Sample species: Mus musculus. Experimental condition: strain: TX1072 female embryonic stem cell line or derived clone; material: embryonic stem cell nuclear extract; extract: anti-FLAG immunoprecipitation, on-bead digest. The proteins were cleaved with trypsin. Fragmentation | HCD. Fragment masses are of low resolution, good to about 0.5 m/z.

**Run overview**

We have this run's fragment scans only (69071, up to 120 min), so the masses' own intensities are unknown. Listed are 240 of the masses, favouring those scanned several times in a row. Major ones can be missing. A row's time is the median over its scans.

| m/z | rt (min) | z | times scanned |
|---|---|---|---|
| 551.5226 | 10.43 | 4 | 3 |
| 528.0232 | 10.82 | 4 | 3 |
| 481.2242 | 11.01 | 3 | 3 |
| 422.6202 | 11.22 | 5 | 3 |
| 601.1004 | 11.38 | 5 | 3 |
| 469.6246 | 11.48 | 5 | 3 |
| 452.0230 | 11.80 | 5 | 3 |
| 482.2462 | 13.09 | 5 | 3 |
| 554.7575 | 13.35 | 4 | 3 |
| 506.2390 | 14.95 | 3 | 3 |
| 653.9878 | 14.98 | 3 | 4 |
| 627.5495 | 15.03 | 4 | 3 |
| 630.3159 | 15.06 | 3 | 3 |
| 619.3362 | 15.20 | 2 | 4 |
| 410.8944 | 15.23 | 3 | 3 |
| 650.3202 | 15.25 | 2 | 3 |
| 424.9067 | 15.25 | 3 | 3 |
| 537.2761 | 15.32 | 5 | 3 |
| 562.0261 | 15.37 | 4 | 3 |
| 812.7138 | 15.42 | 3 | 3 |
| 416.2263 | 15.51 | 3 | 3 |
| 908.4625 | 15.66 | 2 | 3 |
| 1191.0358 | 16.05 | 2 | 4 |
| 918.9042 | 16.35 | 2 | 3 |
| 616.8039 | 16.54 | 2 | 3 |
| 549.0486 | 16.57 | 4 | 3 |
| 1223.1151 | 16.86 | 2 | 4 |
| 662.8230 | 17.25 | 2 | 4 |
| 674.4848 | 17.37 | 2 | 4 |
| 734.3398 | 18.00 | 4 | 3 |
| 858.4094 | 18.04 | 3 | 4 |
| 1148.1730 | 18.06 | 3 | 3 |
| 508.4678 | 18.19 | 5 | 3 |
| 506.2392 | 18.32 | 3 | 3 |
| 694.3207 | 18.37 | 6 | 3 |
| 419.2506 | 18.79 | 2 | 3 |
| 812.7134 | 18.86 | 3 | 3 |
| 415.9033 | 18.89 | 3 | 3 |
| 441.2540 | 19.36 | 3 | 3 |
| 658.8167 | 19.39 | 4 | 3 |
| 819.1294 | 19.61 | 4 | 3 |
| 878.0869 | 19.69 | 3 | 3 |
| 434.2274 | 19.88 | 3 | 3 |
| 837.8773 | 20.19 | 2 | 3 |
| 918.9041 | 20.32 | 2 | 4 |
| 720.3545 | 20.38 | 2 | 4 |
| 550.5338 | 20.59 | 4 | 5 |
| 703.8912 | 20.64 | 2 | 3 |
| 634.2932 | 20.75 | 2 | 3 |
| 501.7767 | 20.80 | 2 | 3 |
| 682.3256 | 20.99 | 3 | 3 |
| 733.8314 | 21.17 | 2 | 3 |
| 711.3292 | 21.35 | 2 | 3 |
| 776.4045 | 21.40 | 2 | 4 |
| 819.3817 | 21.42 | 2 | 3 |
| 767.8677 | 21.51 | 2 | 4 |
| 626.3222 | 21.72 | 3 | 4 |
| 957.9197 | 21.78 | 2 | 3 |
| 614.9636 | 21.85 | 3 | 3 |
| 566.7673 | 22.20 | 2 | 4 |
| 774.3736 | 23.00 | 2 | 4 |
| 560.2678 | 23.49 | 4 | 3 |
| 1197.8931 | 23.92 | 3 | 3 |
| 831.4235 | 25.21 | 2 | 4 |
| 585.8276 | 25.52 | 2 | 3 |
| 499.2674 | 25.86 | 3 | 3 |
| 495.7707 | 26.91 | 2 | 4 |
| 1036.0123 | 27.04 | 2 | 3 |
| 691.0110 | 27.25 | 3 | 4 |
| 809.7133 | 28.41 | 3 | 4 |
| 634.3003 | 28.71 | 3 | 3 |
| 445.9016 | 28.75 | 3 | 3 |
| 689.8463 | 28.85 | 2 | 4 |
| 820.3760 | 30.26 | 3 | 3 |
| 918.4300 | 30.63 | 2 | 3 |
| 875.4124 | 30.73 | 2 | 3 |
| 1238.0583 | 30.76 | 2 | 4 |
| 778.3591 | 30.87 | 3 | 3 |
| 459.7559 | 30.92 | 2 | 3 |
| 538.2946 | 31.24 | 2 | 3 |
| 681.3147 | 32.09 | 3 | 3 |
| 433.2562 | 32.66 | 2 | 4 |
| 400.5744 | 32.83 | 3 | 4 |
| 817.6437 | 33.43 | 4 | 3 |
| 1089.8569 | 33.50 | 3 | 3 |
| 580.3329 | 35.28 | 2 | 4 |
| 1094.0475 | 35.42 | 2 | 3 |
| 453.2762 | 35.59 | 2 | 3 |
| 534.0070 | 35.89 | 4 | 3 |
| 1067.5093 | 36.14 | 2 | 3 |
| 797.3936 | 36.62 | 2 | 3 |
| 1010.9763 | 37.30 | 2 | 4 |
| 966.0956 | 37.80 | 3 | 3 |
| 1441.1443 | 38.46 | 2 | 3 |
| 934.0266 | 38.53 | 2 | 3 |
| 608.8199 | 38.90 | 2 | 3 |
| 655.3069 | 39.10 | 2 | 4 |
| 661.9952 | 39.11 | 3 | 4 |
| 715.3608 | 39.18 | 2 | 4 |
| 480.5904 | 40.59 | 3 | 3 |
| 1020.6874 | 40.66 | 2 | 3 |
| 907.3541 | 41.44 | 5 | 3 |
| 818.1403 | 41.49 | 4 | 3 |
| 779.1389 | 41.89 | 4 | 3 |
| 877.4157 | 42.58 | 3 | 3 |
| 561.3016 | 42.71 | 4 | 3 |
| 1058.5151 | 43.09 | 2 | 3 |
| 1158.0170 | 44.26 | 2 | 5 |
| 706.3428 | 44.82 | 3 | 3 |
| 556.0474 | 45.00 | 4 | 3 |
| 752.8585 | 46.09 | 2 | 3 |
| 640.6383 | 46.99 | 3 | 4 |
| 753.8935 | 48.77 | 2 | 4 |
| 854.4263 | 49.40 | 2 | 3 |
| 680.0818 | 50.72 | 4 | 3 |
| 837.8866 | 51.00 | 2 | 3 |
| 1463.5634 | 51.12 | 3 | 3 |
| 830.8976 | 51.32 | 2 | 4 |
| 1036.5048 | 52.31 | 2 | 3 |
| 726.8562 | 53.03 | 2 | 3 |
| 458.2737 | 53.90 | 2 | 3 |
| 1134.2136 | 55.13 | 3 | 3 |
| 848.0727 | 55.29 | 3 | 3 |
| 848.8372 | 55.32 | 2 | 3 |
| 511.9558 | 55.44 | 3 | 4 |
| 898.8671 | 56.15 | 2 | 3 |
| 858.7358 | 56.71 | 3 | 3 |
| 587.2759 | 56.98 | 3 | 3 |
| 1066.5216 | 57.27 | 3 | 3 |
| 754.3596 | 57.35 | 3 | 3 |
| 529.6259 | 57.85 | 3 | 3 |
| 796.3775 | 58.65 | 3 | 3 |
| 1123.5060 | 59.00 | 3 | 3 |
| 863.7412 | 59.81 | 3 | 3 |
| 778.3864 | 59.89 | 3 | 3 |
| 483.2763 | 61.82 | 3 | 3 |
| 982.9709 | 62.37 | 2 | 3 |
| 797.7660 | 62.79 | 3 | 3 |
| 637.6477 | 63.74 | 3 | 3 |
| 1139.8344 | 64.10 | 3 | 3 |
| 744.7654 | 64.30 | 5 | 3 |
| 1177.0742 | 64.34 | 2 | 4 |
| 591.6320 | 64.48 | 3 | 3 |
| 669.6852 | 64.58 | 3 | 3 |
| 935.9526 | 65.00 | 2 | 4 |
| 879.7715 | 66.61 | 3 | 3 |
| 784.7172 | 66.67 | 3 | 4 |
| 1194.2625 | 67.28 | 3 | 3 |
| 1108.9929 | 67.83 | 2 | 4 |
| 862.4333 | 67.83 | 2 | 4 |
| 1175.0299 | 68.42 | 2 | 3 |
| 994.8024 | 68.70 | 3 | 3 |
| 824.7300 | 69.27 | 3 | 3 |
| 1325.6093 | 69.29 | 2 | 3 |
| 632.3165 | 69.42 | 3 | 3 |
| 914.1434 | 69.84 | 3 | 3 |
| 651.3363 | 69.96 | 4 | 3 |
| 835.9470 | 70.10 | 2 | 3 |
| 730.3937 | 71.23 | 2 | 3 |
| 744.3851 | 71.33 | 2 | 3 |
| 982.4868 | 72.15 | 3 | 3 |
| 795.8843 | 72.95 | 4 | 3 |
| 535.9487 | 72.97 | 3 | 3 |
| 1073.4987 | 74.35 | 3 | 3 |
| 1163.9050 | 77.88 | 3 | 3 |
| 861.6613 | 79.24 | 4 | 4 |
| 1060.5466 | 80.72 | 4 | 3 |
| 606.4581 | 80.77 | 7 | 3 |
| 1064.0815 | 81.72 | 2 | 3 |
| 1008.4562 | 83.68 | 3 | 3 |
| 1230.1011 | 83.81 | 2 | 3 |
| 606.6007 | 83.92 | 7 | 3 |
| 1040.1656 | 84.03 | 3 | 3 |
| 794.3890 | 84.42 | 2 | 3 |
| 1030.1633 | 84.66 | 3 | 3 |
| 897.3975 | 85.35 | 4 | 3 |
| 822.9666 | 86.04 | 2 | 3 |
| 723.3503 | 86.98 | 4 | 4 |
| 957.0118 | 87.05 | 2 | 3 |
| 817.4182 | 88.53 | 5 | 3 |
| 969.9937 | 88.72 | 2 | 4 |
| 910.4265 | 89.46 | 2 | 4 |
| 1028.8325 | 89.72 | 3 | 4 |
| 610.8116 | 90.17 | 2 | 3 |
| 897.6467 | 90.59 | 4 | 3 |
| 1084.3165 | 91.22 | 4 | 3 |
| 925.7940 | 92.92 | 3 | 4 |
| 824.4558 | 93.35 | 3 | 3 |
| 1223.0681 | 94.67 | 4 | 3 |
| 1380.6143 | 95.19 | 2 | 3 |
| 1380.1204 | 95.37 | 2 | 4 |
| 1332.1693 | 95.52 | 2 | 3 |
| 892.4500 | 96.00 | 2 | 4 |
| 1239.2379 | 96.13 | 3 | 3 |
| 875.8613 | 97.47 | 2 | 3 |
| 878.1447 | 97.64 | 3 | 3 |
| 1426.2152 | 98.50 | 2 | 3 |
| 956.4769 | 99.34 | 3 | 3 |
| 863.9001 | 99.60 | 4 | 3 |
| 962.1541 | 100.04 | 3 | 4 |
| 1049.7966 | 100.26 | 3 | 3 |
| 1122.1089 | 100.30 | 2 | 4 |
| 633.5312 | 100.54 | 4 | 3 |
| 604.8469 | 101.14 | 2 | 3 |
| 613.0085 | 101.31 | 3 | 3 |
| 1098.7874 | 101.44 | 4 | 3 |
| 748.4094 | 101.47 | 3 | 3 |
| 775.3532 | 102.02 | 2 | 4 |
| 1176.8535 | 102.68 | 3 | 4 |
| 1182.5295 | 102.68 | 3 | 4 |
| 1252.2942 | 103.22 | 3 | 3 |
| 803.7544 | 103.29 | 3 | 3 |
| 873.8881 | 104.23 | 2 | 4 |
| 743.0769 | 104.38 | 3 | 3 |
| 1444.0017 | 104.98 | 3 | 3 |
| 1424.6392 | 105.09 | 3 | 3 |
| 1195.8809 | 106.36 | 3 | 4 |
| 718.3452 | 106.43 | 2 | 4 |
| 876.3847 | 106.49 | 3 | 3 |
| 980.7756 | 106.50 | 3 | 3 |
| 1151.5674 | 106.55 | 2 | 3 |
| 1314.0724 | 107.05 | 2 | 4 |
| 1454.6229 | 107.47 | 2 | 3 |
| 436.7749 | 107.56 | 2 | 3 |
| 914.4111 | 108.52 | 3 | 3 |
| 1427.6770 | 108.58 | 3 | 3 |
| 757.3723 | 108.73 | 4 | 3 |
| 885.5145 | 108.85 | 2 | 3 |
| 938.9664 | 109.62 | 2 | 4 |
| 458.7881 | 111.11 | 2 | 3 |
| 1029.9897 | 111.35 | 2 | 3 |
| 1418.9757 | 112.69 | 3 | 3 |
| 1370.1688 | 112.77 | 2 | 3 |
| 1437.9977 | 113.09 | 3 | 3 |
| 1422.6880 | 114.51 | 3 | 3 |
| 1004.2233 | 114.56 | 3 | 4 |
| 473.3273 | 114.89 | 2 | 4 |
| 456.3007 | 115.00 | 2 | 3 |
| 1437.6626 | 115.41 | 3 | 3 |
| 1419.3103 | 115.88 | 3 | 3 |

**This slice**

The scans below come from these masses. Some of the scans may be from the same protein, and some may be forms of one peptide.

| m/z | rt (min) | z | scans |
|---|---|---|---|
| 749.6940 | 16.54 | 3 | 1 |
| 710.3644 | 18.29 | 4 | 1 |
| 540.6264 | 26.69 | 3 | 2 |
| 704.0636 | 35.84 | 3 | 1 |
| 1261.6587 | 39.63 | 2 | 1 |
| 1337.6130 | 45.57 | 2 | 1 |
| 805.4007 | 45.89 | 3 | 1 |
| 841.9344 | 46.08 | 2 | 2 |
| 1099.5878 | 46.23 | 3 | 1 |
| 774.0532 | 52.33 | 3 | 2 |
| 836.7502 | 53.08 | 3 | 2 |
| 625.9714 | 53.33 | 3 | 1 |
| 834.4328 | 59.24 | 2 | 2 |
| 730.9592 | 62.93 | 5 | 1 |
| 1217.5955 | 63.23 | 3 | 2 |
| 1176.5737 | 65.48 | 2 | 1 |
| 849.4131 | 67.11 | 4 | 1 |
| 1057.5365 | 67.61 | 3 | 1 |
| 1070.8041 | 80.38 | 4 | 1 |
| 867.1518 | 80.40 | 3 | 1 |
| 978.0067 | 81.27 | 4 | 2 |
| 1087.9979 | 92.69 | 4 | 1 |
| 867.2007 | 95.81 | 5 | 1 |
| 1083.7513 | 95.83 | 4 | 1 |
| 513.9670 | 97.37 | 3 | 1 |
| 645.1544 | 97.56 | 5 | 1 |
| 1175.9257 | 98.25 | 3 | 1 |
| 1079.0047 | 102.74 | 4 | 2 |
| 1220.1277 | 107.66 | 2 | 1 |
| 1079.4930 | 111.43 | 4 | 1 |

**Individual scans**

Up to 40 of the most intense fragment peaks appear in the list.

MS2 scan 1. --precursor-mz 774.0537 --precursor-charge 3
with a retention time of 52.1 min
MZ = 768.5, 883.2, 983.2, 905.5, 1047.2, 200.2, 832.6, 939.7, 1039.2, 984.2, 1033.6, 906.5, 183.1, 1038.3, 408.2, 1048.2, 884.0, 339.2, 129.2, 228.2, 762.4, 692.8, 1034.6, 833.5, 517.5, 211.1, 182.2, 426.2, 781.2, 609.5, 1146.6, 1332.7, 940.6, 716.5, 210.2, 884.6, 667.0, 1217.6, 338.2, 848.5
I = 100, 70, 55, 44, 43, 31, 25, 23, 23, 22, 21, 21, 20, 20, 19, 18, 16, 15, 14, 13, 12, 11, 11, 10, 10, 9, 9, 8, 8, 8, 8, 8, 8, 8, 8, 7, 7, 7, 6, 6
Peak labels:
y7: 848.5
y8: 905.5
y9: 1033.6
y9^2: 517.5
y10: 1146.6
y11: 1217.6
y11^2: 609.5
y12: 1332.7
y12^2: 667.0
y13^2: 716.5
y14^2: 781.2
y15^2: 832.6
y16^2: 883.2
y17^2: 939.7
y18^2: 983.2
y19^2: 1047.2
b2: 228.2
b2-H2O: 210.2
b2-NH3: 211.1
b3-H2O: 338.2
b3-NH3: 339.2
b4-NH3: 426.2
a2: 200.2
y19-H2O^2 or y19-NH3^2: 1038.3
precursor-H2O^3: 768.5
y8+i: 906.5
y9+i: 1034.6
Best hit: QVQSLTCEVDALKGTNESLER
Match probability: 99%
Source protein: Vimentin (Vim, P20152)

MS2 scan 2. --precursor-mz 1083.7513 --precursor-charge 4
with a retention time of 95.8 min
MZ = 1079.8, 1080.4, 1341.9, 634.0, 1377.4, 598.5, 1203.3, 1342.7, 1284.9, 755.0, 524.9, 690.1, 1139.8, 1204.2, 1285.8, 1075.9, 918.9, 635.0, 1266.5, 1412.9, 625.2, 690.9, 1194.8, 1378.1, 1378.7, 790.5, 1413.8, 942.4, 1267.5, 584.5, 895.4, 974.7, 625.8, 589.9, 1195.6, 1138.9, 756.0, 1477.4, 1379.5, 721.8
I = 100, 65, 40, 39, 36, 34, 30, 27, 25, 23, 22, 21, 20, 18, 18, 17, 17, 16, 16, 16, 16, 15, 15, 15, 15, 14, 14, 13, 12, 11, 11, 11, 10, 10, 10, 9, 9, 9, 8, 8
Peak labels:
y11: 1378.7
y16^2: 974.7
y19^2: 1138.9
y20^2: 1203.3
y21^2: 1284.9
y22^2: 1341.9
y23^2: 1377.4
y24^2: 1412.9
y24^3: 942.4
y25^2: 1477.4
b8^2: 524.9
b9^2: 598.5
b10: 1266.5
b10^2: 634.0
b12^2: 755.0
b13^2: 790.5
y11^2 or b11^2: 690.1
b10+i: 1267.5
Best hit: QMREMEENFALEAANYQDTIGRLQDEIQNMKEEMAR
Match probability: 90%
Source protein: Vimentin (Vim, P20152)

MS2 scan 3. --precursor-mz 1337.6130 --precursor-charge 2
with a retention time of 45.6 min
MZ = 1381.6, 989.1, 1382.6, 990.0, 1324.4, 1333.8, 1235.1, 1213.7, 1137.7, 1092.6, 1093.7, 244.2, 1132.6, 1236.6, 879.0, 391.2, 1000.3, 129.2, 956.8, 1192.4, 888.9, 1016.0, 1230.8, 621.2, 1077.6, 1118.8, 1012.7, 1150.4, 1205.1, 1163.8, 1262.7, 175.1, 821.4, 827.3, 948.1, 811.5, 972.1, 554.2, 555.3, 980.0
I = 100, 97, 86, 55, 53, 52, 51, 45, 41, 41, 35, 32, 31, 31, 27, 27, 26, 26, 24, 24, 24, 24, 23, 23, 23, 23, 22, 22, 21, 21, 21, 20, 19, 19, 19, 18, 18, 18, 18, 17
Peak labels:
y2: 244.2
y3: 391.2
y5: 621.2
y8: 948.1
b9: 1000.3
y1-H2O: 129.2
b7-H2O: 811.5
b11-H2O: 1192.4
Best hit: ELDSQQQNGPIDAENSQAQETFPK
Match probability: 60%
Source protein: Telomerase-binding protein EST1A (Smg6, P61406), if the peptide is right

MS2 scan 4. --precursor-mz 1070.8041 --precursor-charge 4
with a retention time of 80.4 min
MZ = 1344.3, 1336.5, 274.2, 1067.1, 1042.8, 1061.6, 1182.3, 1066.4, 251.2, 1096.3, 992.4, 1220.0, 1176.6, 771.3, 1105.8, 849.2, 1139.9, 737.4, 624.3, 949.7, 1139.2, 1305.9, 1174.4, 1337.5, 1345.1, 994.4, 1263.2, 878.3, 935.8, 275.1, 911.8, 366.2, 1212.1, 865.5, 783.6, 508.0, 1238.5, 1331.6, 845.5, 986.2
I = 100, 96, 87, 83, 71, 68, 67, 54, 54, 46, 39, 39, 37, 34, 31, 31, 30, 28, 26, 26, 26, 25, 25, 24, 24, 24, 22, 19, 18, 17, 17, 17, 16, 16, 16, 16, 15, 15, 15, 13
Peak labels:
y2: 274.2
y9^2: 508.0
y14^2: 771.3
y16^2: 878.3
y17^2: 935.8
y18^2: 992.4
y20^2: 1105.8
y21^2: 1174.4
y22^2: 1238.5
y24^3: 911.8
y29^3: 1096.3
y30^3: 1139.2
b2: 251.2
b3: 366.2
b5: 624.3
b6: 737.4
b7: 865.5
b8: 994.4
b21^2: 1263.2
y7-NH3 or y21^3: 783.6
precursor-H2O^4: 1066.4
Best hit: LHDEEIQELQAQIQEQHVQIDVDVSKPDLTAALRDVR with an M+1 precursor
Match probability: 35%
Source protein: Vimentin (Vim, P20152), if the peptide is right

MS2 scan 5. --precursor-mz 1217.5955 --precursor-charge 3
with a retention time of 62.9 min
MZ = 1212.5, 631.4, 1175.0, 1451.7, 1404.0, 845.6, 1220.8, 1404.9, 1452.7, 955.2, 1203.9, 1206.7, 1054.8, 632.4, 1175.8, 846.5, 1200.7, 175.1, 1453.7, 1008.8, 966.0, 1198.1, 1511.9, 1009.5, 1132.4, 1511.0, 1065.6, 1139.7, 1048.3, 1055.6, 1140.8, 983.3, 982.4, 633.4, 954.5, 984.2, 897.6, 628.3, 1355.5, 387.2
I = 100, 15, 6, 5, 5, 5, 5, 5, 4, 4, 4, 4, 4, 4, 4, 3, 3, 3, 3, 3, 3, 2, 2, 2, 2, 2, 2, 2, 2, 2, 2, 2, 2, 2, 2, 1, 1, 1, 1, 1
Peak labels:
y1: 175.1
y6: 631.4
y8: 845.6
y19^2: 1054.8
y26^3: 1008.8
b23^2: 1404.0
b25^2: 1511.0
y6+i: 632.4
y8+i: 846.5
Best hit: EKLQEEMLQREEAESTLQSFRQDVDNASLAR
Match probability: 90%
Source protein: Vimentin (Vim, P20152)

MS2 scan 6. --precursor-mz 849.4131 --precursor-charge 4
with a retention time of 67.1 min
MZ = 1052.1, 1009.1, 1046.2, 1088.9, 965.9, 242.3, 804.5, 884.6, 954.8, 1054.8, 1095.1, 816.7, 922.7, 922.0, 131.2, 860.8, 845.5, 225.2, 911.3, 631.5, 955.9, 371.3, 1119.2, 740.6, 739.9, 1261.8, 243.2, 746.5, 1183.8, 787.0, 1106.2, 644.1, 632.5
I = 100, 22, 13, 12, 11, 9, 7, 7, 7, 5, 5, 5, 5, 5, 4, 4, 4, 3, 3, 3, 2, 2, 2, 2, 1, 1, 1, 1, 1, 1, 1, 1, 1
Peak labels:
y7: 746.5
y8: 845.5
y15^2: 860.8
y16^2: 911.3
y17^2: 954.8
y19^2: 1054.8
y25^3: 965.9
b2: 242.3
b3: 371.3
b2-NH3: 225.2
Best hit: LQEEMLQREEAESTLQSFRQDVDNASLAR with an M+1 precursor
Match probability: 30%
Other candidates: LQEEMLQREEAESTLQ[Deamidated]SFRQDVDNASLAR (30%); LQEEMLQREEAESTLQSFRQ[Deamidated]DVDNASLAR (15%)
Source protein: Vimentin (Vim, P20152), if the peptide is right

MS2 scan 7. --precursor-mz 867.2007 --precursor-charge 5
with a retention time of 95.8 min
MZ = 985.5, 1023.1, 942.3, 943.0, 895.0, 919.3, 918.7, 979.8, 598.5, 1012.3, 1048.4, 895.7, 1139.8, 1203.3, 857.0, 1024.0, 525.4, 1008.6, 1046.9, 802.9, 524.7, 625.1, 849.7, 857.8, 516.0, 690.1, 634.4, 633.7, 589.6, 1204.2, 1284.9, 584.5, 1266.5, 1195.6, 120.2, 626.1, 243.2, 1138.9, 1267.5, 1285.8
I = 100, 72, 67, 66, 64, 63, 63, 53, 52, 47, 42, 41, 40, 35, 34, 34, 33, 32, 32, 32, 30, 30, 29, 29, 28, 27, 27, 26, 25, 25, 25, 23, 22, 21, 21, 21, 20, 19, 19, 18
Same neutral mass as scan 2, in a different charge state and at about the same time. Shared peaks include that scan's b8^2, b9^2, b10, b10^2, y19^2, y20^2, y21^2 and y24^3.
Peak labels:
y8: 1008.6
y11^2: 690.1
y19^2: 1138.9
y20^2: 1203.3
y21^2: 1284.9
y21^3: 857.0
y22^3: 895.0
y23^3: 918.7
y24^3: 942.3
y26^3: 1023.1
y27^3: 1046.9
b8: 1048.4
b8^2: 524.7
b9: 1195.6
b9^2: 598.5
b10: 1266.5
b10^2: 633.7
b2-NH3: 243.2
b8-H2O^2: 516.0
y25^3 or b25^3: 985.5
immonium F: 120.2
b10+i: 1267.5
Best hit: QMREMEENFALEAANYQDTIGRLQDEIQNMKEEMAR
Match probability: 90%
Source protein: Vimentin (Vim, P20152)

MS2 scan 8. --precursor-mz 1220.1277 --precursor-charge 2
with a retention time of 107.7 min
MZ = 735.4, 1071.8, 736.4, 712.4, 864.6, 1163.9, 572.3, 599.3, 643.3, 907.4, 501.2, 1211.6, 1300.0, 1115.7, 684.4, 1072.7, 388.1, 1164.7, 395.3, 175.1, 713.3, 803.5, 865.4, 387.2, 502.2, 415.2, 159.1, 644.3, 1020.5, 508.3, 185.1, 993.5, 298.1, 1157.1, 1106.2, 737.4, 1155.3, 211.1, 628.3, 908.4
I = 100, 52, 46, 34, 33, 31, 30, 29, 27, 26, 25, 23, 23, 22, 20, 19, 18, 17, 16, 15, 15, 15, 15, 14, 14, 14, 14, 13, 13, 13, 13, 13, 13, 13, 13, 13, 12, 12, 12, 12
Peak labels:
y1: 175.1
y6: 735.4
y8: 907.4
y9: 1020.5
y16^2: 864.6
y20^2: 1071.8
y22^2: 1163.9
b2: 211.1
b3: 298.1
b4: 395.3
b5: 508.3
b7: 712.4
y21-H2O^2: 1106.2
a7: 684.4
b7+i: 713.3
y6+i: 736.4
y8+i: 908.4
Best hit: IPSPIGFPSGPQQLLGDPFQGMR
Match probability: 90%
Source protein: Eukaryotic translation initiation factor 4E transporter (Eif4enif1, Q9EST3)

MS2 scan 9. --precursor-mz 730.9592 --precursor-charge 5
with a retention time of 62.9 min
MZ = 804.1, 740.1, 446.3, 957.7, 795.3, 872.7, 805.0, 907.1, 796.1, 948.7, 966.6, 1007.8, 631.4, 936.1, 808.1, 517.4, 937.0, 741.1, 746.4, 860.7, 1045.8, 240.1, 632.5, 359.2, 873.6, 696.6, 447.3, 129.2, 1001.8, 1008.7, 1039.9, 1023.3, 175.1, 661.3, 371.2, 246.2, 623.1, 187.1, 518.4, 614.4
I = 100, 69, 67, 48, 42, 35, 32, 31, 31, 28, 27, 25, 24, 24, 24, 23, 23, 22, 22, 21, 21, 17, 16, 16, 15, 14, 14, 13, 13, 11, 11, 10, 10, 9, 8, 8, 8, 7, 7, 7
Peak labels:
y1: 175.1
y2: 246.2
y3: 359.2
y4: 446.3
y5: 517.4
y6: 631.4
y7: 746.4
y11^2: 623.1
y12^2: 696.6
y13^2: 740.1
y14^2: 804.1
y15^2: 860.7
b3: 371.2
b13^2: 808.1
b14^2: 872.7
b16^2: 966.6
b17^2: 1023.3
b23^3: 936.1
y6-NH3: 614.4
b2-H2O: 240.1
b15-H2O^2: 907.1
b16-H2O^2: 957.7
y4+i: 447.3
y5+i: 518.4
Best hit: EKLQEEMLQREEAESTLQSFRQDVDNASLAR
Match probability: 99%
Source protein: Vimentin (Vim, P20152)

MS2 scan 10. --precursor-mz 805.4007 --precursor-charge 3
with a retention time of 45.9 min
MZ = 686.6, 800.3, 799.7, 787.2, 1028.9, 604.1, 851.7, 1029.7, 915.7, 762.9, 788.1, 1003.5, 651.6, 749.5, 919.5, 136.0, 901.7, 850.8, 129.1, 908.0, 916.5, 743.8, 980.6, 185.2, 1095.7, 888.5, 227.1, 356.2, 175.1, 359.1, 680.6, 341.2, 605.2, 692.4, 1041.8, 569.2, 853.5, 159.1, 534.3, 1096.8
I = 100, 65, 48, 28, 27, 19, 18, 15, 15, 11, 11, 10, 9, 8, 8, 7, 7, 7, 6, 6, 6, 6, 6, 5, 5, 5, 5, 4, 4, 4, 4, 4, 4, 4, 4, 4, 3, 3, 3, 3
Peak labels:
y1: 175.1
y6: 534.3
y8: 692.4
y9: 749.5
y11: 919.5
y14^2: 651.6
y17^2: 787.2
y19^2: 915.7
y21^2: 1028.9
y24^3: 762.9
b4: 359.1
b18^3: 604.1
b4-H2O: 341.2
a2: 159.1
precursor-H2O^3: 799.7
Best hit: EGGDPEEKGVDRLLGLGSASGSAGR
Match probability: 90%
Source protein: Multiple myeloma tumor-associated protein 2 homolog (Mmtag2, Q99LX5)

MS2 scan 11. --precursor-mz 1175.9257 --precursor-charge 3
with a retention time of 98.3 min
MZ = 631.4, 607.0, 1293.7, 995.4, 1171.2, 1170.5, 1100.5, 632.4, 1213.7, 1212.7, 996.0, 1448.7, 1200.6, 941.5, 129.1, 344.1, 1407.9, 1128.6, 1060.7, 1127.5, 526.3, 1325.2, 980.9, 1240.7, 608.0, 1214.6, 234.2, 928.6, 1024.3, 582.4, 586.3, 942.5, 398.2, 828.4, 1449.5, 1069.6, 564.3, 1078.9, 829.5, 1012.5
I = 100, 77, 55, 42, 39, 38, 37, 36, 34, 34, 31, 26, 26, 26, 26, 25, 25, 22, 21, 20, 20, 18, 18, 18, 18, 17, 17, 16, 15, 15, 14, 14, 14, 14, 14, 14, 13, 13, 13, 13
Peak labels:
y2: 234.2
y6: 631.4
y11: 1212.7
y11^2: 607.0
y22^2: 1200.6
y27^3: 980.9
b3: 344.1
b5: 586.3
b7: 828.4
b8: 941.5
b9: 1012.5
b10: 1127.5
b10^2: 564.3
b11: 1240.7
b20^2: 1100.5
b26^2: 1448.7
y6+i: 632.4
b8+i: 942.5
Best hit: IDDLEKNIADLMTQAGVEELDPENKIPTAQKS
Match probability: 90%
Source protein: Heat shock factor-binding protein 1 (Hsbp1, Q9CQZ1)

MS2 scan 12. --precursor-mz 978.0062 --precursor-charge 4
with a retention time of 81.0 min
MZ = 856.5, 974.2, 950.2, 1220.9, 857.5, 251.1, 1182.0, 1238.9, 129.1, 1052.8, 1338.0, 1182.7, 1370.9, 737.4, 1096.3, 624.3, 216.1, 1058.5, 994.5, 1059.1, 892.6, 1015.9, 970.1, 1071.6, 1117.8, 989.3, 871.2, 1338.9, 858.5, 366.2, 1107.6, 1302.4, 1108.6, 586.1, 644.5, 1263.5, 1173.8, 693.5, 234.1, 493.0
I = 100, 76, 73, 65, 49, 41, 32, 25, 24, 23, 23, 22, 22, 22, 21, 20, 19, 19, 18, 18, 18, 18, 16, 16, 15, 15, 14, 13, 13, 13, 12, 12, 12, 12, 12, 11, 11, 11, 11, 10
Peak labels:
y4^2: 216.1
y6: 644.5
y8: 856.5
y9^2: 493.0
y10: 1071.6
y11^2: 586.1
y16^2: 871.2
y18^2: 989.3
y20^2: 1117.8
y23^2: 1302.4
y24^2: 1338.0
y24^3: 892.6
y27^3: 1015.9
y28^3: 1058.5
y29^3: 1096.3
b2: 251.1
b3: 366.2
b5: 624.3
b6: 737.4
b8: 994.5
b9: 1107.6
b21^2: 1263.5
y21^2 or y31^3: 1182.0
y8+i: 857.5
Best hit: LHDEEIQELQAQIQEQHVQIDVDVSKPDLTAALR
Match probability: 99%
Source protein: Vimentin (Vim, P20152)

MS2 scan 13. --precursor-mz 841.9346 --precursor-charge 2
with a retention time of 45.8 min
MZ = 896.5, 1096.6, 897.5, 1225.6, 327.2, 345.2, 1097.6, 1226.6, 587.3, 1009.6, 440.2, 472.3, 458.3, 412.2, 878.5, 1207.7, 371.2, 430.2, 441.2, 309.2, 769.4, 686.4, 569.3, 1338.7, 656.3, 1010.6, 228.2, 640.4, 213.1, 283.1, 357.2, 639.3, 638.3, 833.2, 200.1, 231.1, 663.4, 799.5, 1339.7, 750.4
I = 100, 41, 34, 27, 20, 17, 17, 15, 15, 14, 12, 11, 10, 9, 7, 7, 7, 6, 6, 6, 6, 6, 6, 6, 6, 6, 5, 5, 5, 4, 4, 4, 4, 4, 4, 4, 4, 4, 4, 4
Peak labels:
y3: 371.2
y4: 472.3
y6: 686.4
y7: 799.5
y8: 896.5
y9: 1009.6
y10: 1096.6
y11: 1225.6
y12: 1338.7
b2: 231.1
b3: 345.2
b4: 458.3
y8-H2O: 878.5
y11-H2O: 1207.7
b2-H2O: 213.1
b3-H2O: 327.2
b4-H2O: 440.2
b6-H2O: 656.3
b7-H2O: 769.4
a4: 430.2
y5 or b5: 587.3
precursor-H2O^2: 833.2
y8+i: 897.5
y9+i: 1010.6
y10+i: 1097.6
y11+i: 1226.6
y12+i: 1339.7
Best hit: ETNLESLPLVDTHSK
Match probability: 99%
Source protein: Vimentin (Vim, P20152)

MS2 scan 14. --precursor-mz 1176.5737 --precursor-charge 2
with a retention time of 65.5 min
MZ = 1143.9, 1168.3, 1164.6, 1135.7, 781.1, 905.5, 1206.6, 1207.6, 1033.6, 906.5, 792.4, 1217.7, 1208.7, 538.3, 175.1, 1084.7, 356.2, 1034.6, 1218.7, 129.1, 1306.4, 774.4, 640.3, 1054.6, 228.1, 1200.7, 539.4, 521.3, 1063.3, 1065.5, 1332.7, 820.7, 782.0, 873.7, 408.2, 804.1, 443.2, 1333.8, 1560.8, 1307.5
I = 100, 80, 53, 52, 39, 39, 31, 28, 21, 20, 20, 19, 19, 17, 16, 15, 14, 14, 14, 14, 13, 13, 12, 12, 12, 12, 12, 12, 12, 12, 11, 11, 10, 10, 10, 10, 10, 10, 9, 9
Compared with scan 1, the neutral mass is about 31.99 Da heavier. The peaks in common include that scan's b2, y8, y9, y11, y12 and y14^2. Moved by the same mass, divided by the ion's charge: that scan's y19^2 to 1063.3.
Peak labels:
y1: 175.1
y8: 905.5
y9: 1033.6
y11: 1217.7
y12: 1332.7
y14: 1560.8
y14^2: 781.1
y19^2: 1063.3
b2: 228.1
b3: 356.2
b4: 443.2
b7: 792.4
b11: 1206.6
y11-NH3: 1200.7
b5-H2O: 538.3
b6-NH3: 640.3
b7-H2O: 774.4
y8+i: 906.5
y9+i: 1034.6
b11+i: 1207.6
y11+i: 1218.7
y12+i: 1333.8
Best hit: QVQSLTC[Dioxidation]EVDALKGTNESLER
Match probability: 90%
Source protein: Vimentin (Vim, P20152)

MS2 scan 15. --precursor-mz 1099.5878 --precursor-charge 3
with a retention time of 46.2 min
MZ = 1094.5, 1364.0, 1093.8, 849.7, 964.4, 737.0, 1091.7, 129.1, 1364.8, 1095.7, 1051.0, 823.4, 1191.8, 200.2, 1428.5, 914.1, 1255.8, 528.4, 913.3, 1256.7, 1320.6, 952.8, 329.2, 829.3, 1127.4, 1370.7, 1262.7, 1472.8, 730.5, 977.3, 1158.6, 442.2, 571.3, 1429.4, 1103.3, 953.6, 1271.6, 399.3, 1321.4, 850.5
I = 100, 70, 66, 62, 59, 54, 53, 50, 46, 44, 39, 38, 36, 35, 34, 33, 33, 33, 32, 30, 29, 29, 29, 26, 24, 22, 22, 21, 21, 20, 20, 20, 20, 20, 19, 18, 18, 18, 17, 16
Peak labels:
y4: 528.4
y6: 730.5
y11: 1262.7
y13: 1472.8
y16^2: 849.7
y18^2: 964.4
y21^2: 1127.4
y23^2: 1255.8
y24^2: 1320.6
y25^2: 1364.0
y26^2: 1428.5
b2: 200.2
b3: 329.2
b4: 442.2
b5: 571.3
b10: 1158.6
b11: 1271.6
b12: 1370.7
b23^3: 823.4
b29^3: 1051.0
y1-H2O: 129.1
b15^2 or y7: 829.3
b17^2 or y17^2: 913.3
y26^3 or b18-H2O^2: 952.8
precursor-H2O^3: 1093.8
Best hit: AKEIESEEQNLVTKGPAPLGTFQVTTPQRK
Match probability: 99%
Source protein: Delta(14)-sterol reductase LBR (Lbr, Q3U9G9)

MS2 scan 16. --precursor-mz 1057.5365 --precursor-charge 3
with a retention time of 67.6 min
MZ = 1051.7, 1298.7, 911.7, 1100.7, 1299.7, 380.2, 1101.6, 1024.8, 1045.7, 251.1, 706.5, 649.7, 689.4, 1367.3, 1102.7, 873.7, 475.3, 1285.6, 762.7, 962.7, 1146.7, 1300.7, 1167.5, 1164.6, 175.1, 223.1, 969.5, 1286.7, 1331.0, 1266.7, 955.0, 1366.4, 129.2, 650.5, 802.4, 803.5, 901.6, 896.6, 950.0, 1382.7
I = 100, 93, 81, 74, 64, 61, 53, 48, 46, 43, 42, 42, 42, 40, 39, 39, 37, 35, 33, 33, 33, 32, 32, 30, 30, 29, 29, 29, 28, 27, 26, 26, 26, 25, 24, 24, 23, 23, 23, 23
Peak labels: none
Best hit: no peptide assigned

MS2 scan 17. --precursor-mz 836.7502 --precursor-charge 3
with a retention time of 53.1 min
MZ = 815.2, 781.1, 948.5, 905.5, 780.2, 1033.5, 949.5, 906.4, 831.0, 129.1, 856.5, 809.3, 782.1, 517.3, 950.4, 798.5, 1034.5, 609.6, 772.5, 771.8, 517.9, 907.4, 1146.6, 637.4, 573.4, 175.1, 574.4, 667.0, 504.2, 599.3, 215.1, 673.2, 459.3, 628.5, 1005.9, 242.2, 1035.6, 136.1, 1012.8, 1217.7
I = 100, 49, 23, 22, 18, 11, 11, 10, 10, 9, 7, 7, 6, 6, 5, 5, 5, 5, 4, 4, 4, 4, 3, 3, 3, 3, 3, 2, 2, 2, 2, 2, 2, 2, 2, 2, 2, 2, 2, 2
Peak labels:
y1: 175.1
y4: 504.2
y8: 905.5
y9: 1033.5
y9^2: 517.3
y10: 1146.6
y11: 1217.7
y11^2: 609.6
y12^2: 667.0
y14^2: 781.1
b5: 599.3
b8: 948.5
a1: 129.1
y8+i: 906.4
b8+i: 949.5
y9+i: 1034.5
Best hit: RQVQSLTC[Dioxidation]EVDALKGTNESLER
Match probability: 35%
Source protein: Vimentin (Vim, P20152), if the peptide is right

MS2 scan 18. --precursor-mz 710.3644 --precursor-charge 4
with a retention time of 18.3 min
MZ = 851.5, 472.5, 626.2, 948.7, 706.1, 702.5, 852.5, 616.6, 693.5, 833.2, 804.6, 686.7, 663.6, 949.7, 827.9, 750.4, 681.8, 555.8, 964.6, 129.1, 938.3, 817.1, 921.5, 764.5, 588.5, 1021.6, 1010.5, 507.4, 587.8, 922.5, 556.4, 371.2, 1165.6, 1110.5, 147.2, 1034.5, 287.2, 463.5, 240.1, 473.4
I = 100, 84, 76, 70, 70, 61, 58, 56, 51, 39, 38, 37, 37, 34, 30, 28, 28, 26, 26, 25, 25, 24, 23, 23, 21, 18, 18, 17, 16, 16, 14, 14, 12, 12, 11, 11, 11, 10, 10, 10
Peak labels:
y1: 147.2
y5: 507.4
y7: 693.5
y8: 764.5
y9: 851.5
y10: 964.6
y13^2: 616.6
y20^2: 948.7
y25^3: 827.9
b3: 287.2
b9^2: 472.5
b16^2: 804.6
b17^2: 833.2
b19^2: 938.3
b20^3: 663.6
y1-H2O: 129.1
b11-NH3: 1110.5
precursor-H2O^4: 706.1
y9+i: 852.5
Best hit: DGNASVRKDPSSNAAHGPLLSASVSSSVK
Match probability: 90%
Source protein: Anillin (Anln, Q8K298)

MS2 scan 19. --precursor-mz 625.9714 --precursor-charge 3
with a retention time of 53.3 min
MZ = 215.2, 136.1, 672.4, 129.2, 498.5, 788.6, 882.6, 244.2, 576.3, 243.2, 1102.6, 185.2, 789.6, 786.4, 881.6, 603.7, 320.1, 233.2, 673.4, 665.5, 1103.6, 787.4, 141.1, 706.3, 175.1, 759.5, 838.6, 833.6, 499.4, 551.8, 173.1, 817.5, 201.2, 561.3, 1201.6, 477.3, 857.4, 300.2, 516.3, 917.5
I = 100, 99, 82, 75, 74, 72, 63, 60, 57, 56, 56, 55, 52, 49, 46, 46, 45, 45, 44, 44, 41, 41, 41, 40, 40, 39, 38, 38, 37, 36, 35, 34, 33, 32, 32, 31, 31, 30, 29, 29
Peak labels:
y2: 244.2
y7: 857.4
y10: 1102.6
y10^2: 551.8
y11: 1201.6
y15^2: 817.5
b2: 243.2
b3: 300.2
y1-H2O: 129.2
a2: 215.2
immonium Y: 136.1
y10+i: 1103.6
Best hit: IEGDM[Oxidation]IVCAAYAHELPK
Match probability: 90%
Source protein: Large ribosomal subunit protein uL18 (Rpl5, P47962)

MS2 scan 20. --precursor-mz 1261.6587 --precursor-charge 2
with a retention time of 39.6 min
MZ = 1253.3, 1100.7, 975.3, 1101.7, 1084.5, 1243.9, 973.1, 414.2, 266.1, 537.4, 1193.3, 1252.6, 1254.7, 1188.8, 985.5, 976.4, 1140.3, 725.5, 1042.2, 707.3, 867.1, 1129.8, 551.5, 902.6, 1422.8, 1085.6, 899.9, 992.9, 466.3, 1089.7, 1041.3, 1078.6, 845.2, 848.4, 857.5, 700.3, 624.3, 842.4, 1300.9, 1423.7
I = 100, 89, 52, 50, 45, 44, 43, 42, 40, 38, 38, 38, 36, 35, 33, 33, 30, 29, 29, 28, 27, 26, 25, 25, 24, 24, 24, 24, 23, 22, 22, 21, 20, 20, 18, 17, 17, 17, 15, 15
Peak labels:
y4: 414.2
y8: 857.5
y10: 1084.5
y12: 1300.9
y13^2: 700.3
y17^2: 899.9
y21^2: 1078.6
y23^2: 1193.3
b2: 266.1
b4: 466.3
b5: 537.4
b6: 624.3
b7: 725.5
b23^2: 1188.8
b7-H2O: 707.3
precursor-H2O^2: 1252.6
y10+i: 1085.6
Best hit: HQTVASTPLTSVTDKVAENEPAVK
Match probability: 99%
Source protein: Anillin (Anln, Q8K298)

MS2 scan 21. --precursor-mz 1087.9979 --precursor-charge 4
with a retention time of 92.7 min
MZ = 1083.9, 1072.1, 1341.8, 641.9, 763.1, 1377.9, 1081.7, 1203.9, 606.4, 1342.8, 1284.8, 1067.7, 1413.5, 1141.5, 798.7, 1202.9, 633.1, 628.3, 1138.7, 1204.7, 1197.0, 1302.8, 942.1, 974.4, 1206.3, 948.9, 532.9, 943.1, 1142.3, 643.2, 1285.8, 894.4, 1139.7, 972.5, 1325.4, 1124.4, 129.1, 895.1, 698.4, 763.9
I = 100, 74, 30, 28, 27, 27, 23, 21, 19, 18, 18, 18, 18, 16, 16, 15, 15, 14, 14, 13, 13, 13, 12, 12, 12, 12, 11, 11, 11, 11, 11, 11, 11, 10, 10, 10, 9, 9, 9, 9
Peak labels:
y7: 894.4
y16^2: 974.4
y18^2: 1081.7
y20^2: 1203.9
y22^2: 1341.8
y23^2: 1377.9
y24^2: 1413.5
b8^2: 532.9
b9^2: 606.4
b10^2: 641.9
b11^2: 698.4
b13^2: 798.7
b16^2: 972.5
b27^3: 1072.1
b12^2 or y6: 763.1
Best hit: QMREM[Oxidation]EENFALEAANYEDTIGRLQDEIQNMKEEMAR
Match probability: 55%
Other candidates: QM[Oxidation]REMEENFALEAANYEDTIGRLQDEIQNMKEEMAR (35%)
Source protein: Vimentin (Vim, P20152) (or a close relative)

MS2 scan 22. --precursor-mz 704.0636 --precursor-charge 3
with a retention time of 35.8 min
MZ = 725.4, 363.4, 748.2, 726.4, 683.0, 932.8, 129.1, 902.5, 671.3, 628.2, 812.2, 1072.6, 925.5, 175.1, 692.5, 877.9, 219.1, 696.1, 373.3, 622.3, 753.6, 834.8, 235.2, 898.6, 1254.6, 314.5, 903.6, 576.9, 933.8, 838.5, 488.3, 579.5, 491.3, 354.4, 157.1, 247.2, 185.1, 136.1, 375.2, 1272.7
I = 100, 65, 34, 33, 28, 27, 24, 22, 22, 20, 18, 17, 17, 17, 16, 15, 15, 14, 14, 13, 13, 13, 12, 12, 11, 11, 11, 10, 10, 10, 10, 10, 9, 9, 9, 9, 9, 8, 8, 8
Peak labels:
y1: 175.1
y4: 491.3
y6: 725.4
y6^2: 363.4
y7: 838.5
y8: 925.5
y11^2: 576.9
y15^2: 748.2
y16^2: 812.2
y17^3: 579.5
y19^2: 932.8
y19^3: 622.3
y20^3: 671.3
b2: 247.2
b4: 375.2
b5: 488.3
b12: 1072.6
b14: 1272.7
y1-H2O: 157.1
a2: 219.1
y6+i: 726.4
Best hit: VFGALKGAVDGGLSIPHSTKR
Match probability: 99%
Source protein: Large ribosomal subunit protein uL18 (Rpl5, P47962)

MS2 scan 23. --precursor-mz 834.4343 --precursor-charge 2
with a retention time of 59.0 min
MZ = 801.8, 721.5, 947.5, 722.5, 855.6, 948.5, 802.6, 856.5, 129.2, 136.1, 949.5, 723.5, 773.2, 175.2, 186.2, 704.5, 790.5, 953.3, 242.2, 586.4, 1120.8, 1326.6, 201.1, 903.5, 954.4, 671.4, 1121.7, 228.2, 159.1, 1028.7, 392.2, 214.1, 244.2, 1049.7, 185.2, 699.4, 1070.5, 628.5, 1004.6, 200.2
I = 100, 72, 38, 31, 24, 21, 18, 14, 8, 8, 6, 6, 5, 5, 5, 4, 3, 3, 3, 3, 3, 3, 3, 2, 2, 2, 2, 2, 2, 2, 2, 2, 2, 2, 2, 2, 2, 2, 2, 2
Peak labels:
y1: 175.2
y6: 721.5
b2: 201.1
b5: 586.4
b6: 699.4
b8: 947.5
y2-H2O: 228.2
y3-NH3: 392.2
y6-NH3: 704.5
a6: 671.4
immonium Y: 136.1
y6+i: 722.5
b8+i: 948.5
Best hit: VTNRDIIC[Dioxidation]QIAYAR
Match probability: 40%
Source protein: Large ribosomal subunit protein uL18 (Rpl5, P47962), if the peptide is right

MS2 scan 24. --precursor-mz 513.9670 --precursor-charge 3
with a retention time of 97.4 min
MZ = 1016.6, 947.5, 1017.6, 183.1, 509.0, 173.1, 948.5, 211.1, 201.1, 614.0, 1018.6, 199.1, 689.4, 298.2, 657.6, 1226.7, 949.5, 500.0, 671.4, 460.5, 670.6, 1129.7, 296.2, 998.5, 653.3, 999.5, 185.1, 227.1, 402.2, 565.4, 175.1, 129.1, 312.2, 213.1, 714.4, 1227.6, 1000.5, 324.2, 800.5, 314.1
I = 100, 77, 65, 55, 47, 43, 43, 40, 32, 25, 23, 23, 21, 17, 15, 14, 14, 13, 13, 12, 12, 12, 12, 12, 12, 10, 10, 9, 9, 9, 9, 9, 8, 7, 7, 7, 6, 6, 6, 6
Peak labels:
y1: 175.1
y3: 402.2
y6: 671.4
y8^2: 460.5
y9: 1016.6
y9^2: 509.0
y10: 1129.7
y10^2: 565.4
y11: 1226.7
y11^2: 614.0
y12^2: 670.6
y13^2: 714.4
b2: 201.1
b3: 314.1
y6-H2O: 653.3
y7-H2O: 800.5
y9-H2O: 998.5
b2-H2O: 183.1
b3-H2O: 296.2
a2: 173.1
y9+i: 1017.6
y11+i: 1227.6
Best hit: ISLPLPTFS[Dehydrated]SLNLR
Match probability: 30%
Other candidates: ISLPLPTFSS[Dehydrated]LNLR (30%); ISLPLPT[Dehydrated]FSSLNLR (20%)
Source protein: Vimentin (Vim, P20152)

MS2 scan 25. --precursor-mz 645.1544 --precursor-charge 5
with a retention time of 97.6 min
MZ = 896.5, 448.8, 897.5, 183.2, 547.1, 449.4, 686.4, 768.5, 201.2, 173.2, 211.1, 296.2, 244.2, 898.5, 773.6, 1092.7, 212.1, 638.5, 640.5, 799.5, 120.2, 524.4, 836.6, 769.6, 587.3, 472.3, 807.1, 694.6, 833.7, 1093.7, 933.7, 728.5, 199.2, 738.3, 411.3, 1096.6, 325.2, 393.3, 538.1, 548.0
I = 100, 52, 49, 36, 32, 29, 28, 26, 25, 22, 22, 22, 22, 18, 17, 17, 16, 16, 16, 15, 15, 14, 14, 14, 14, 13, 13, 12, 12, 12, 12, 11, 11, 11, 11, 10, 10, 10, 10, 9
Against scan 13, this peptide measures about 1538.88 Da heavier. Recurring here: that scan's y4, y6, y7, y8 and y10.
Peak labels:
y4: 472.3
y5: 587.3
y6: 686.4
y7: 799.5
y8: 896.5
y8^2: 448.8
y10: 1096.6
b2: 201.2
b4: 411.3
b5: 524.4
y14-H2O^2: 768.5
b2-H2O: 183.2
b3-H2O: 296.2
b4-H2O: 393.3
b17-H2O^2: 933.7
a2: 173.2
immonium F: 120.2
y8+i: 897.5
Best hit: ISLPLPTFSSLNLRETNLESLPLVDTHSK
Match probability: 90%
Source protein: Vimentin (Vim, P20152)

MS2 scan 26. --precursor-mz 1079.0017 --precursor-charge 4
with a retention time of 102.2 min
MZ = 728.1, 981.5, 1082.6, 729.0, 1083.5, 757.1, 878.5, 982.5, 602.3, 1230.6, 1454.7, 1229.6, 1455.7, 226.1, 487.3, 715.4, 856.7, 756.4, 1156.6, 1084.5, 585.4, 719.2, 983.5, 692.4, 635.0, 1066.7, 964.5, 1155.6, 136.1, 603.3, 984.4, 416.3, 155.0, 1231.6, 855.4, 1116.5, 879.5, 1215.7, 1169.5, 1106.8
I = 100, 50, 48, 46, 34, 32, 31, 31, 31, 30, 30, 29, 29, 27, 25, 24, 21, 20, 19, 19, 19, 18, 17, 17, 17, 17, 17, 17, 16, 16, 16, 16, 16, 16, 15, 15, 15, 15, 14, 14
Peak labels:
y4: 416.3
y5: 487.3
y6: 602.3
y7: 715.4
y8: 878.5
y9: 981.5
y10: 1082.6
y11: 1229.6
y14: 1454.7
y14^2: 728.1
y23^2: 1230.6
b4^2: 226.1
b6: 692.4
b7: 855.4
b10: 1169.5
b10^2: 585.4
b11^2: 635.0
y9-NH3: 964.5
immonium Y: 136.1
y6+i: 603.3
y8+i: 879.5
y9+i: 982.5
y10+i: 1083.5
y14+i: 1455.7
Best hit: FGMDKIYEGQVEVNGGEYNVESIDGQPGAFTCYLDAGLAR
Match probability: 90%
Source protein: Large ribosomal subunit protein uL18 (Rpl5, P47962)

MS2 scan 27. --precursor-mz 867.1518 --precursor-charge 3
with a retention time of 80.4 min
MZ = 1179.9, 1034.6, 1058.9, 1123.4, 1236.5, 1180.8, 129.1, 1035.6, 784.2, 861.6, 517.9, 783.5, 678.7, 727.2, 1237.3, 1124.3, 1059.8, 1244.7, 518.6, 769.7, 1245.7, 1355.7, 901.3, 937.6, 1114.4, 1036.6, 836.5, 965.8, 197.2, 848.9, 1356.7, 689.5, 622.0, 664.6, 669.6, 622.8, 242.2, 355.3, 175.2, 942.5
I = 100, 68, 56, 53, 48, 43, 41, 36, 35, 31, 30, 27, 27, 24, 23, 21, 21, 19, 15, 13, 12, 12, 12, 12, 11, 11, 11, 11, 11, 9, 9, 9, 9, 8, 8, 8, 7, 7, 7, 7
Peak labels:
y1: 175.2
y6: 689.5
y7: 836.5
y8: 937.6
y9: 1034.6
y9^2: 517.9
y11: 1244.7
y16^2: 901.3
y17^2: 965.8
y19^2: 1058.9
y20^2: 1123.4
y21^2: 1179.9
y22^2: 1236.5
b2: 242.2
b3: 355.3
b11^2: 622.0
b12: 1355.7
b12^2: 678.7
b13^2: 727.2
b14^2: 783.5
b12-H2O^2: 669.6
y15-H2O^2 or y15-NH3^2: 848.9
y20-H2O^2 or y20-NH3^2: 1114.4
precursor-H2O^3: 861.6
y9+i: 1035.6
y11+i: 1245.7
b12+i: 1356.7
Best hit: KLLEGEESRISLPLPTFSSLNLR
Match probability: 99%
Source protein: Vimentin (Vim, P20152)

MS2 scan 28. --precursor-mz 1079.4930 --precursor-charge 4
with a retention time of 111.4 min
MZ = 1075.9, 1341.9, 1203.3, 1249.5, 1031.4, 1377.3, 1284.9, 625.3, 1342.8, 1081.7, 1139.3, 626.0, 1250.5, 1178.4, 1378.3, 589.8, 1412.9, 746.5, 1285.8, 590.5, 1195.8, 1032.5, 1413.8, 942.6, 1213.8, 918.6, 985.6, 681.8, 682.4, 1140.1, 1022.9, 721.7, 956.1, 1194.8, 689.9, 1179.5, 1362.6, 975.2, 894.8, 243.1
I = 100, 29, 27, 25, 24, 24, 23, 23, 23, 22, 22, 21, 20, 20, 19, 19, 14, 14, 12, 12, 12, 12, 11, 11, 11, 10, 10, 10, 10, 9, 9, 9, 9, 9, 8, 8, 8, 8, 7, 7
Against scan 7, the neutral mass is about 17.02 Da lighter. Recurring here: scan 7's y11^2, y19^2, y20^2, y21^2, y22^3 and y23^3. Moved by the same mass, divided by the ion's charge: scan 7's b8 to 1031.4, b9 to 1178.4, b9^2 to 589.8.
Peak labels:
y11^2: 689.9
y18^2: 1081.7
y18^3: 721.7
y19^2: 1139.3
y20^2: 1203.3
y21^2: 1284.9
y22^2: 1341.9
y22^3: 894.8
y23^2: 1377.3
y23^3: 918.6
y24^2: 1412.9
b2: 243.1
b8: 1031.4
b9: 1178.4
b9^2: 589.8
b11: 1362.6
b11^2: 681.8
b12^2: 746.5
b16^2: 956.1
b10^2 or y10^2: 625.3
y26^3 or b26^3: 1022.9
y10 or b10: 1249.5
b8+i: 1032.5
b9+i: 1179.5
Best hit: [Gln->pyro-Glu]-QMREMEENFALEAANYQDTIGRLQDEIQNMKEEMAR
Match probability: 90%
Source protein: Vimentin (Vim, P20152)

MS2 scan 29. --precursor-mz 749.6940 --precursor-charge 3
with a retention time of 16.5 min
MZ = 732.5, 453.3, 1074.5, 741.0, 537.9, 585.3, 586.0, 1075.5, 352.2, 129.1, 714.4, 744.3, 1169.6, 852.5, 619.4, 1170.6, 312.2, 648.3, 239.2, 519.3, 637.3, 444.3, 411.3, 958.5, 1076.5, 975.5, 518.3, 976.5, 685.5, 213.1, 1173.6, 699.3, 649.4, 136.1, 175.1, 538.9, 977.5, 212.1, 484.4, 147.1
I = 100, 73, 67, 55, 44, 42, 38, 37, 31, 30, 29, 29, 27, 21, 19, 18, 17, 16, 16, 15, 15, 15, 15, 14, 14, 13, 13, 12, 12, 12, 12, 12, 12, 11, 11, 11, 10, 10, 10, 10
Peak labels:
y1: 147.1
y12^2: 637.3
b5: 619.4
b9: 975.5
y1-H2O: 129.1
b2-H2O: 212.1
b2-NH3: 213.1
b9-NH3: 958.5
y10^2 or b10^2: 537.9
y10 or b10: 1074.5
y11 or b11: 1173.6
Best hit: TKEEMAPGMVVPGDGKEDTQK
Match probability: 90%
Source protein: Eukaryotic translation initiation factor 4E transporter (Eif4enif1, Q9EST3)

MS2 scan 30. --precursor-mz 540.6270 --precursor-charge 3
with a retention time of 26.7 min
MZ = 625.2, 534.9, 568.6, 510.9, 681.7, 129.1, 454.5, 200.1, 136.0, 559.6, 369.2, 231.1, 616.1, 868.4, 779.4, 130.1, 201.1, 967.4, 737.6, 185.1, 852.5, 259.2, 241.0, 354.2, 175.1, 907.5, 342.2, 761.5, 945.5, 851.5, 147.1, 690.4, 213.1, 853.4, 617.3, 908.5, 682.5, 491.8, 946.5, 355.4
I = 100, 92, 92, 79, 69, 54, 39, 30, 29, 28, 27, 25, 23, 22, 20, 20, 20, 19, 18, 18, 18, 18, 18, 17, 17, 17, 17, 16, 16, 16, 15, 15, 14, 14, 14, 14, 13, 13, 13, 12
Peak labels:
y1: 147.1
y6: 779.4
y7: 907.5
y7^2: 454.5
y8^2: 510.9
y9^2: 568.6
y10^2: 625.2
y11^2: 681.7
b2: 259.2
b12^2: 737.6
y1-H2O: 129.1
y10-H2O^2: 616.1
b2-H2O: 241.0
b3-H2O: 354.2
a2: 231.1
precursor-H2O^3: 534.9
immonium Y: 136.0
Best hit: EELLDIKERPYSK
Match probability: 99%
Source protein: Eukaryotic translation initiation factor 4E transporter (Eif4enif1, Q9EST3)

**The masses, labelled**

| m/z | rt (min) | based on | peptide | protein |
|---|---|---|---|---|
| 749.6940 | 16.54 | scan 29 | TKEEMAPGMVVPGDGKEDTQK | Eif4enif1 |
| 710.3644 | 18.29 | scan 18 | DGNASVRKDPSSNAAHGPLLSASVSSSVK | Anln |
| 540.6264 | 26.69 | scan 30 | EELLDIKERPYSK | Eif4enif1 |
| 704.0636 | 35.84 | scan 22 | VFGALKGAVDGGLSIPHSTKR | Rpl5 |
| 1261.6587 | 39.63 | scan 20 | HQTVASTPLTSVTDKVAENEPAVK | Anln |
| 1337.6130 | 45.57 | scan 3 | ELDSQQQNGPIDAENSQAQETFPK (uncertain) | Smg6, if the peptide is right |
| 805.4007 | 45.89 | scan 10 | EGGDPEEKGVDRLLGLGSASGSAGR | Mmtag2 |
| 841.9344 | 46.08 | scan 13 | ETNLESLPLVDTHSK | Vim |
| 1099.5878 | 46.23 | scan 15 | AKEIESEEQNLVTKGPAPLGTFQVTTPQRK | Lbr |
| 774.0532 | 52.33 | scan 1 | QVQSLTCEVDALKGTNESLER | Vim |
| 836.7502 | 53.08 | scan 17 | RQVQSLTC[Dioxidation]EVDALKGTNESLER (only a guess) | Vim, if the peptide is right |
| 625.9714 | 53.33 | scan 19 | IEGDM[Oxidation]IVCAAYAHELPK | Rpl5 |
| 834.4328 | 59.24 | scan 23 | VTNRDIIC[Dioxidation]QIAYAR (only a guess) | Rpl5, if the peptide is right |
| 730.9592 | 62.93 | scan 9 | EKLQEEMLQREEAESTLQSFRQDVDNASLAR | Vim |
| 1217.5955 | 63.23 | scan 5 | EKLQEEMLQREEAESTLQSFRQDVDNASLAR | Vim |
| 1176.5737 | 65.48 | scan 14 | QVQSLTC[Dioxidation]EVDALKGTNESLER | Vim |
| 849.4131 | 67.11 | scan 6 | LQEEMLQREEAESTLQSFRQDVDNASLAR with an M+1 precursor (only a guess) | Vim, if the peptide is right |
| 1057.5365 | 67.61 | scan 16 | unlabelled | - |
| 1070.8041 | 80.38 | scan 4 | LHDEEIQELQAQIQEQHVQIDVDVSKPDLTAALRDVR with an M+1 precursor (only a guess) | Vim, if the peptide is right |
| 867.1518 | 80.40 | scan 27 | KLLEGEESRISLPLPTFSSLNLR | Vim |
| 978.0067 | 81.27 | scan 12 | LHDEEIQELQAQIQEQHVQIDVDVSKPDLTAALR | Vim |
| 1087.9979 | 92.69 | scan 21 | QMREM[Oxidation]EENFALEAANYEDTIGRLQDEIQNMKEEMAR (site uncertain) | Vim (or a close relative) |
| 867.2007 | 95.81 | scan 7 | QMREMEENFALEAANYQDTIGRLQDEIQNMKEEMAR | Vim |
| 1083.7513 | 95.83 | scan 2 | QMREMEENFALEAANYQDTIGRLQDEIQNMKEEMAR | Vim |
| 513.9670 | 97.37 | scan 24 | ISLPLPTFS[Dehydrated]SLNLR (site uncertain) | Vim |
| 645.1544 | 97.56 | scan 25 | ISLPLPTFSSLNLRETNLESLPLVDTHSK | Vim |
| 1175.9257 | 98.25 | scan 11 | IDDLEKNIADLMTQAGVEELDPENKIPTAQKS | Hsbp1 |
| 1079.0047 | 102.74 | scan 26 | FGMDKIYEGQVEVNGGEYNVESIDGQPGAFTCYLDAGLAR | Rpl5 |
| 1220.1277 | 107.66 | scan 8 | IPSPIGFPSGPQQLLGDPFQGMR | Eif4enif1 |
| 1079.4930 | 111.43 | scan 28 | [Gln->pyro-Glu]-QMREMEENFALEAANYQDTIGRLQDEIQNMKEEMAR | Vim |

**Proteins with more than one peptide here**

- Scans 1, 2, 5, 7, 9, 12, 13, 14, 21, 24, 25, 27 and 28: 9 peptides of Vimentin (Vim, P20152). These scans cover residues 187-217, 237-270, 322-378 and 402-439 of its 466 residues. 1 of the peptides could also come from a close relative. Scans 4, 6 and 17 may belong here too.
- Scans 8, 29 and 30: 3 peptides of Eukaryotic translation initiation factor 4E transporter (Eif4enif1, Q9EST3). These scans cover residues 32-44, 584-606 and 711-731 of its 983 residues.
- Scans 18 and 20: 2 peptides of Anillin (Anln, Q8K298). These scans cover residues 262-290 and 472-495 of its 1121 residues.
- Scans 19, 22 and 26: 3 peptides of Large ribosomal subunit protein uL18 (Rpl5, P47962). These scans cover residues 69-85, 113-152 and 159-179 of its 297 residues. Scan 23 may belong here too.